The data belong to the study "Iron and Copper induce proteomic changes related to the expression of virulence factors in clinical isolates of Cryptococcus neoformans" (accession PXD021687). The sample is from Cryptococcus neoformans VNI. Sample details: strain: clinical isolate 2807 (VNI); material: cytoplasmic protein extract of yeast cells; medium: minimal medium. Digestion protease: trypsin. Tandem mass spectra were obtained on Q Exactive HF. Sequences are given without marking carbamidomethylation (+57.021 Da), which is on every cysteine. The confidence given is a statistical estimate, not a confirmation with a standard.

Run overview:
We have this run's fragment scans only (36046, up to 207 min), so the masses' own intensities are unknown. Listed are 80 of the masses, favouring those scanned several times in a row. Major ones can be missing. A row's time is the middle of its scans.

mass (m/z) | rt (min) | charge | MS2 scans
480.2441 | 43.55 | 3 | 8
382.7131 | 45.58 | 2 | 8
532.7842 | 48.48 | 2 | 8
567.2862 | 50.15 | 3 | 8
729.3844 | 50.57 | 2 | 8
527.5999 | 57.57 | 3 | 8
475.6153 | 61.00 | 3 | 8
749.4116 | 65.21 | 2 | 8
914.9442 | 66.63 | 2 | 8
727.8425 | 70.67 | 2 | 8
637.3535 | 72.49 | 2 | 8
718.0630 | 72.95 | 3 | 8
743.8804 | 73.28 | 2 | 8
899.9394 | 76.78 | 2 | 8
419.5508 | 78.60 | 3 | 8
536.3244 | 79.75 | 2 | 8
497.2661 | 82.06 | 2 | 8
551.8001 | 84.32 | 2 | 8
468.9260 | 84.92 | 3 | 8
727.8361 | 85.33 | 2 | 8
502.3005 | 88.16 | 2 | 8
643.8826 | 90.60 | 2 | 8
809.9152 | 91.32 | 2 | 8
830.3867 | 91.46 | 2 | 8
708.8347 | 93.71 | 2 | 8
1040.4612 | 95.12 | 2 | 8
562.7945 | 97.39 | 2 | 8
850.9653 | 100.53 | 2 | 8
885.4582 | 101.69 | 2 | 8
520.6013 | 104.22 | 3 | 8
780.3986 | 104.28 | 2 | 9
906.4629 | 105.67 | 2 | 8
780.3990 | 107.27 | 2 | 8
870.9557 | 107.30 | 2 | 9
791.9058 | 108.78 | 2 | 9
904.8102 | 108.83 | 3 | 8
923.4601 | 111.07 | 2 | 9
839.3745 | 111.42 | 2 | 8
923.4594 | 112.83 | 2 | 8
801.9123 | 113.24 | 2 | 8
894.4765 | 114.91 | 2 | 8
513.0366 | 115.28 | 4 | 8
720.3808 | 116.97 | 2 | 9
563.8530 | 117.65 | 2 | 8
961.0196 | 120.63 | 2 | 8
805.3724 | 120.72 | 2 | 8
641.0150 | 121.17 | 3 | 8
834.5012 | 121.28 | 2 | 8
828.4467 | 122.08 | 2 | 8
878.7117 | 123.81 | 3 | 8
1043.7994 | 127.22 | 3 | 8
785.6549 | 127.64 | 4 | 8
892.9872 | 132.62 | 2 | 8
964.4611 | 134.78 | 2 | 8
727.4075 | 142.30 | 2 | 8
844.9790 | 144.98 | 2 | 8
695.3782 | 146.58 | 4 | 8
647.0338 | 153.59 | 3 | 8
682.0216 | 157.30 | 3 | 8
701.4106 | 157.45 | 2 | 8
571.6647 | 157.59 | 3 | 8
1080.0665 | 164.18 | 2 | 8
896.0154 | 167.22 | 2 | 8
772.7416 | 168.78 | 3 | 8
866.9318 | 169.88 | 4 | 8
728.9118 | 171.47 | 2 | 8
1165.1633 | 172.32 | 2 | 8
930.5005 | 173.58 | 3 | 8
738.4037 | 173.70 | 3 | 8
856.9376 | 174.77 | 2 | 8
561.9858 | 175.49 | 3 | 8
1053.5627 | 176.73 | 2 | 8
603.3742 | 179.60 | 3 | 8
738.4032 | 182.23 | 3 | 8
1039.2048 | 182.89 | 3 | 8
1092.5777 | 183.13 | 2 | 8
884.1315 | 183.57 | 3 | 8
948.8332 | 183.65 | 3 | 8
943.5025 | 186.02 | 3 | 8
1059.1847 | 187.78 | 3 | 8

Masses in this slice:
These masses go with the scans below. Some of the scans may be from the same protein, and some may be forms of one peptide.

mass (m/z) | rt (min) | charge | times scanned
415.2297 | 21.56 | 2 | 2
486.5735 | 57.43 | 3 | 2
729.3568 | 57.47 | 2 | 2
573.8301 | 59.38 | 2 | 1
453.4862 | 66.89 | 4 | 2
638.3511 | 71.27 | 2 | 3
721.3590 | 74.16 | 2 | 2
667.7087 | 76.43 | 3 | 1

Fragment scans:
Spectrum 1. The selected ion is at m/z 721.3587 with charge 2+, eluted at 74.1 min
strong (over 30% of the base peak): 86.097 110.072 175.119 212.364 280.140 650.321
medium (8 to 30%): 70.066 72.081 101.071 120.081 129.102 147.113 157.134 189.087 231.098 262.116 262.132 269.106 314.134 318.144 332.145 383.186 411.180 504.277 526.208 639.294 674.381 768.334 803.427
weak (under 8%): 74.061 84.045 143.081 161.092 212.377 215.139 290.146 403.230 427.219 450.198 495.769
Ranked matches: {"AAHMDLEGLTLDR": "99%"}
From: Argininosuccinate synthase (CNAG_00930, J9VRF4)
Ion assignments:
T immonium	74.061
E-H2O immonium	84.045
L/I immonium	86.097
H immonium	110.072
b2+	143.081
y1+	175.119
LT internal	215.139
b3-H2O+	262.132
HM internal	269.106
b3+	280.140
y2+	290.146
a4+	383.186
y3+	403.230
b4+	411.180
y4+	504.277
b5+	526.208
b6+	639.294
y11++	650.321
y6+	674.381
b7+	768.334
y7+	803.427

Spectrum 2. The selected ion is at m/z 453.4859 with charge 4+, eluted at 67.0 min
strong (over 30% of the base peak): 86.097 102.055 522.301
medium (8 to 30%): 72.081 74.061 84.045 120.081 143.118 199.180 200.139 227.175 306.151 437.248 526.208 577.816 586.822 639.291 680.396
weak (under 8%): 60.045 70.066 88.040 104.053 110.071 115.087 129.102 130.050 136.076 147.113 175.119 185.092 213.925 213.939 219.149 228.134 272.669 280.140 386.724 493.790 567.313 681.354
Against scan 1, the neutral mass is about 369.21 Da heavier. Recurring here: scan 1's b3+, b5+, b6+ and y1+.
Ranked matches: {"AAHMDLEGLTLDRNVR": "99%"}
From: Argininosuccinate synthase (CNAG_00930, J9VRF4)
Ion assignments:
V immonium	72.081
T immonium	74.061
E-H2O immonium	84.045
L/I immonium	86.097
D immonium	88.040
E immonium	102.055
M immonium	104.053
H immonium	110.071
a2+	115.087
y1+	175.119
y4++	272.669
b3+	280.140
y6++	386.724
y7++	437.248
y8++	493.790
y9++	522.301
b5+	526.208
y10-H2O++	577.816
y10++	586.822
b6+	639.291

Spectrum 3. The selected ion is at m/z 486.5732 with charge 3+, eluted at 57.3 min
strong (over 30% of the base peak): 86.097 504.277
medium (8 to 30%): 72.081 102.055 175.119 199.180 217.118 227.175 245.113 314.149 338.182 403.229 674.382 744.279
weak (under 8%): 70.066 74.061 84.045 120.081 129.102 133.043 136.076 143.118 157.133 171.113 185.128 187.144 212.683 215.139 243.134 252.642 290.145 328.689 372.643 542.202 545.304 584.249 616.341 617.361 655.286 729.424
Relative to scan 1, this peptide measures about 15.99 Da heavier. Recurring here: that scan's y1+, y2+, y3+, y4+ and y6+. Shifted by that mass: scan 1's b5+ to 542.202, b6+ to 655.286.
Ranked matches: {"AAHM[Oxidation]DLEGLTLDR": "99%"}
From: Argininosuccinate synthase (CNAG_00930, J9VRF4)
Ion assignments:
T immonium	74.061
E-H2O immonium	84.045
L/I immonium	86.097
E immonium	102.055
GL-CO internal	143.118
GL internal	171.113
y1+	175.119
LT-CO internal	187.144
LT internal	215.139
LE internal	243.134
y4++	252.642
y2+	290.145
y6-H2O++	328.689
y3+	403.229
y4+	504.277
b5+	542.202
y5+	617.361
b6+	655.286
y6+	674.382

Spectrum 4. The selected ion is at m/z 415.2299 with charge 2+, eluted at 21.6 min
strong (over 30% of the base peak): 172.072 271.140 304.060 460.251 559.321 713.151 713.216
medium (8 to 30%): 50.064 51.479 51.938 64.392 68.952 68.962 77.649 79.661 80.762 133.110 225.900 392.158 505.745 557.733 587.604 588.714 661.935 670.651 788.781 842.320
Ranked matches: {"GNVVVEGR": "90%"}
From: Argininosuccinate synthase (CNAG_00930, J9VRF4)
Ion assignments:
b2+	172.072
b3+	271.140
y4+	460.251
y5+	559.321

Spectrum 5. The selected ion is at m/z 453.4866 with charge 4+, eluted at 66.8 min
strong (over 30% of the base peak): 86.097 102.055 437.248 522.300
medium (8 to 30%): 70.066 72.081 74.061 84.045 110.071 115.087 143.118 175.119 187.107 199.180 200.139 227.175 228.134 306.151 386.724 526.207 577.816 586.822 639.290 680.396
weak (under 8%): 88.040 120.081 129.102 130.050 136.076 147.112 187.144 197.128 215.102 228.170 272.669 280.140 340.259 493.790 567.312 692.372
Same precursor as scan 2 and at about the same time. The peaks in common include that scan's b6+, y1+, y4++, y6++, y7++, y8++, y9++ and y10++.
Ranked matches: {"AAHMDLEGLTLDRNVR": "99%"}
From: Argininosuccinate synthase (CNAG_00930, J9VRF4)
Ion assignments:
V immonium	72.081
T immonium	74.061
E-H2O immonium	84.045
L/I immonium	86.097
D immonium	88.040
E immonium	102.055
H immonium	110.071
a2+	115.087
y1+	175.119
y4++	272.669
b3+	280.140
y6++	386.724
y7++	437.248
y8++	493.790
y9++	522.300
b5+	526.207
y10-H2O++	577.816
y10++	586.822
b6+	639.290

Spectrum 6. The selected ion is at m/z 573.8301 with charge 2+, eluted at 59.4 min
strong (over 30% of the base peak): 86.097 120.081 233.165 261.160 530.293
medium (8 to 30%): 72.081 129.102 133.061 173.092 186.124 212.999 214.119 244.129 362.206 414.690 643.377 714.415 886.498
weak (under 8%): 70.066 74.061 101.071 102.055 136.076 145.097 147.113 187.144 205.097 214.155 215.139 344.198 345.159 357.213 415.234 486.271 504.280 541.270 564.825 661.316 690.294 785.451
Ranked matches: {"FITAAIPASQK": "99%"}
From: Argininosuccinate synthase (CNAG_00930, J9VRF4)
Ion assignments:
P immonium	70.066
T immonium	74.061
L/I immonium	86.097
Q immonium	101.071
F immonium	120.081
y1-H2O+	129.102
TA-CO internal	145.097
y1+	147.113
TA internal	173.092
IT-CO internal	187.144
IT internal	215.139
a2+	233.165
TAA internal	244.129
b2+	261.160
b3-H2O+	344.198
ITAA internal	357.213
b3+	362.206
b4-H2O+	415.234
b5-H2O+	486.271
b5+	504.280
y5+	530.293
precursor-H2O++	564.825
y6+	643.377
b7+	714.415
b8+	785.451
y9+	886.498

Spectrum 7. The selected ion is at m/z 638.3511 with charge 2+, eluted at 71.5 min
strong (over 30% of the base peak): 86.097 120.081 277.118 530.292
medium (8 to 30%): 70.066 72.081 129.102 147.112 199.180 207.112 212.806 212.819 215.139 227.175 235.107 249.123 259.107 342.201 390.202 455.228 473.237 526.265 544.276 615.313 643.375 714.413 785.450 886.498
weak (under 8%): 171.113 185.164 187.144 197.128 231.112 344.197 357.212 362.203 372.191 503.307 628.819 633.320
Relative to scan 6, the neutral mass is about 129.04 Da heavier. Shared peaks include that scan's y1+, y5+, y6+ and y9+. Moved by the same mass: scan 6's b2+ to 390.202 (b3+ here), b5+ to 633.320 (b6+ here).
Ranked matches: {"EFITAAIPASQK": "99%"}
From: Argininosuccinate synthase (CNAG_00930, J9VRF4)
Ion assignments:
P immonium	70.066
L/I immonium	86.097
F immonium	120.081
y1-H2O+	129.102
y1+	147.112
IT-CO internal	187.144
IT-H2O internal	197.128
IT internal	215.139
a2+	249.123
b2-H2O+	259.107
b2+	277.118
ITAA internal	357.212
y3+	362.203
b3-H2O+	372.191
b3+	390.202
b4-H2O+	473.237
y5+	530.292
b5-H2O+	544.276
b6-H2O+	615.313
b6+	633.320
y6+	643.375
y7+	714.413
y8+	785.450
y9+	886.498

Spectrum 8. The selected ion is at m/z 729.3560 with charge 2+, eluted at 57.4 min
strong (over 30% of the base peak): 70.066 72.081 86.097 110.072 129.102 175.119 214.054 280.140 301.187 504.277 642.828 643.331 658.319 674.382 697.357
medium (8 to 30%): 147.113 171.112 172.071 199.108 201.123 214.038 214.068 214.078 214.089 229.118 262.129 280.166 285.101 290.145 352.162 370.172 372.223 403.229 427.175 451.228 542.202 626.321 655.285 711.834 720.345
Same neutral mass as scan 3, in a different charge state and at about the same time. Shared peaks include scan 3's b5+, b6+, y1+, y2+, y3+, y4+ and y6+.
Ranked matches: {"AAHM[Oxidation]DLEGLTLDR": "99%"}
From: Argininosuccinate synthase (CNAG_00930, J9VRF4)
Ion assignments:
L/I immonium	86.097
H immonium	110.072
GL internal	171.112
y1+	175.119
DL-CO internal	201.123
DL internal	229.118
b3-H2O+	262.129
b3+	280.140
HM[Oxidation] internal	285.101
y2+	290.145
y3+	403.229
b4+	427.175
y4+	504.277
b5+	542.202
y11-CH4SO++	626.321
b6+	655.285
y11++	658.319
y6+	674.382
precursor-CH4SO++	697.357
precursor-H2O++	720.345

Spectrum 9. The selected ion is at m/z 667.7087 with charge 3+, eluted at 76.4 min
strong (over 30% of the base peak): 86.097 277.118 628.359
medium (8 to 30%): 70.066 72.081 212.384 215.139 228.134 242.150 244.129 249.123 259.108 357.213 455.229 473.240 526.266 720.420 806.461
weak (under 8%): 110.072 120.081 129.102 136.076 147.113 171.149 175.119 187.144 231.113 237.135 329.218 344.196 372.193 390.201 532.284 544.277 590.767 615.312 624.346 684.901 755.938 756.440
Ranked matches: {"EFITAAIPASQKTVNGVVR": "90%"}
From: Argininosuccinate synthase (CNAG_00930, J9VRF4)
Ion assignments:
P immonium	70.066
V immonium	72.081
L/I immonium	86.097
F immonium	120.081
y1+	175.119
IT-CO internal	187.144
IT internal	215.139
TAA internal	244.129
a2+	249.123
b2-H2O+	259.108
b2+	277.118
KTV internal	329.218
ITAA internal	357.213
b3-H2O+	372.193
b3+	390.201
b4-H2O+	473.240
b5-H2O+	544.277
b6-H2O+	615.312
y12++	628.359
y13++	684.901
y14++	720.420
y15++	755.938
y15++ isotope	756.440
y16++	806.461

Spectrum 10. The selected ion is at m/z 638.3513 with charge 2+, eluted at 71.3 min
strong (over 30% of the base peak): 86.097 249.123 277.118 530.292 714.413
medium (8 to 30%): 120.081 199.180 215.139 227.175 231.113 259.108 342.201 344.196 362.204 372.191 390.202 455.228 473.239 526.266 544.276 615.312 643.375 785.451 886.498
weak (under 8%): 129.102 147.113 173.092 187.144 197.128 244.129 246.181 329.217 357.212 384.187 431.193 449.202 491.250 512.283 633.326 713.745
Same precursor as scan 7 and at about the same time. The peaks in common include scan 7's b6+, y1+, y3+, y5+, y6+, y7+, y8+ and y9+.
Ranked matches: {"EFITAAIPASQK": "99%"}
From: Argininosuccinate synthase (CNAG_00930, J9VRF4)
Ion assignments:
L/I immonium	86.097
F immonium	120.081
y1-H2O+	129.102
y1+	147.113
TA internal	173.092
IT-CO internal	187.144
IT-H2O internal	197.128
IT internal	215.139
TAA internal	244.129
a2+	249.123
b2-H2O+	259.108
b2+	277.118
y3-H2O+	344.196
ITAA internal	357.212
y3+	362.204
b3-H2O+	372.191
PASQ internal	384.187
b3+	390.202
b4-H2O+	473.239
b4+	491.250
y5-H2O+	512.283
y5+	530.292
b5-H2O+	544.276
b6-H2O+	615.312
b6+	633.326
y6+	643.375
y7+	714.413
y8+	785.451
y9+	886.498

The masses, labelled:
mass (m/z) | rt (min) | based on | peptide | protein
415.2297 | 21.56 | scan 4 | GNVVVEGR | Argininosuccinate synthase (J9VRF4)
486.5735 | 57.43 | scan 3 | AAHM[Oxidation]DLEGLTLDR | Argininosuccinate synthase (J9VRF4)
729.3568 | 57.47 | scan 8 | AAHM[Oxidation]DLEGLTLDR | Argininosuccinate synthase (J9VRF4)
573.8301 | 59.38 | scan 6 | FITAAIPASQK | Argininosuccinate synthase (J9VRF4)
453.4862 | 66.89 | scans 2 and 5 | AAHMDLEGLTLDRNVR | Argininosuccinate synthase (J9VRF4)
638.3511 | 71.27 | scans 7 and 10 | EFITAAIPASQK | Argininosuccinate synthase (J9VRF4)
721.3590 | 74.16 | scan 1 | AAHMDLEGLTLDR | Argininosuccinate synthase (J9VRF4)
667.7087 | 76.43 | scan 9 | EFITAAIPASQKTVNGVVR | Argininosuccinate synthase (J9VRF4)

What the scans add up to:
- Scans 1, 2, 3, 4, 5, 6, 7, 8, 9 and 10: 6 peptides of Argininosuccinate synthase (CNAG_00930, J9VRF4). These scans cover residues 296-311, 337-355 and 361-368 of its 429 residues.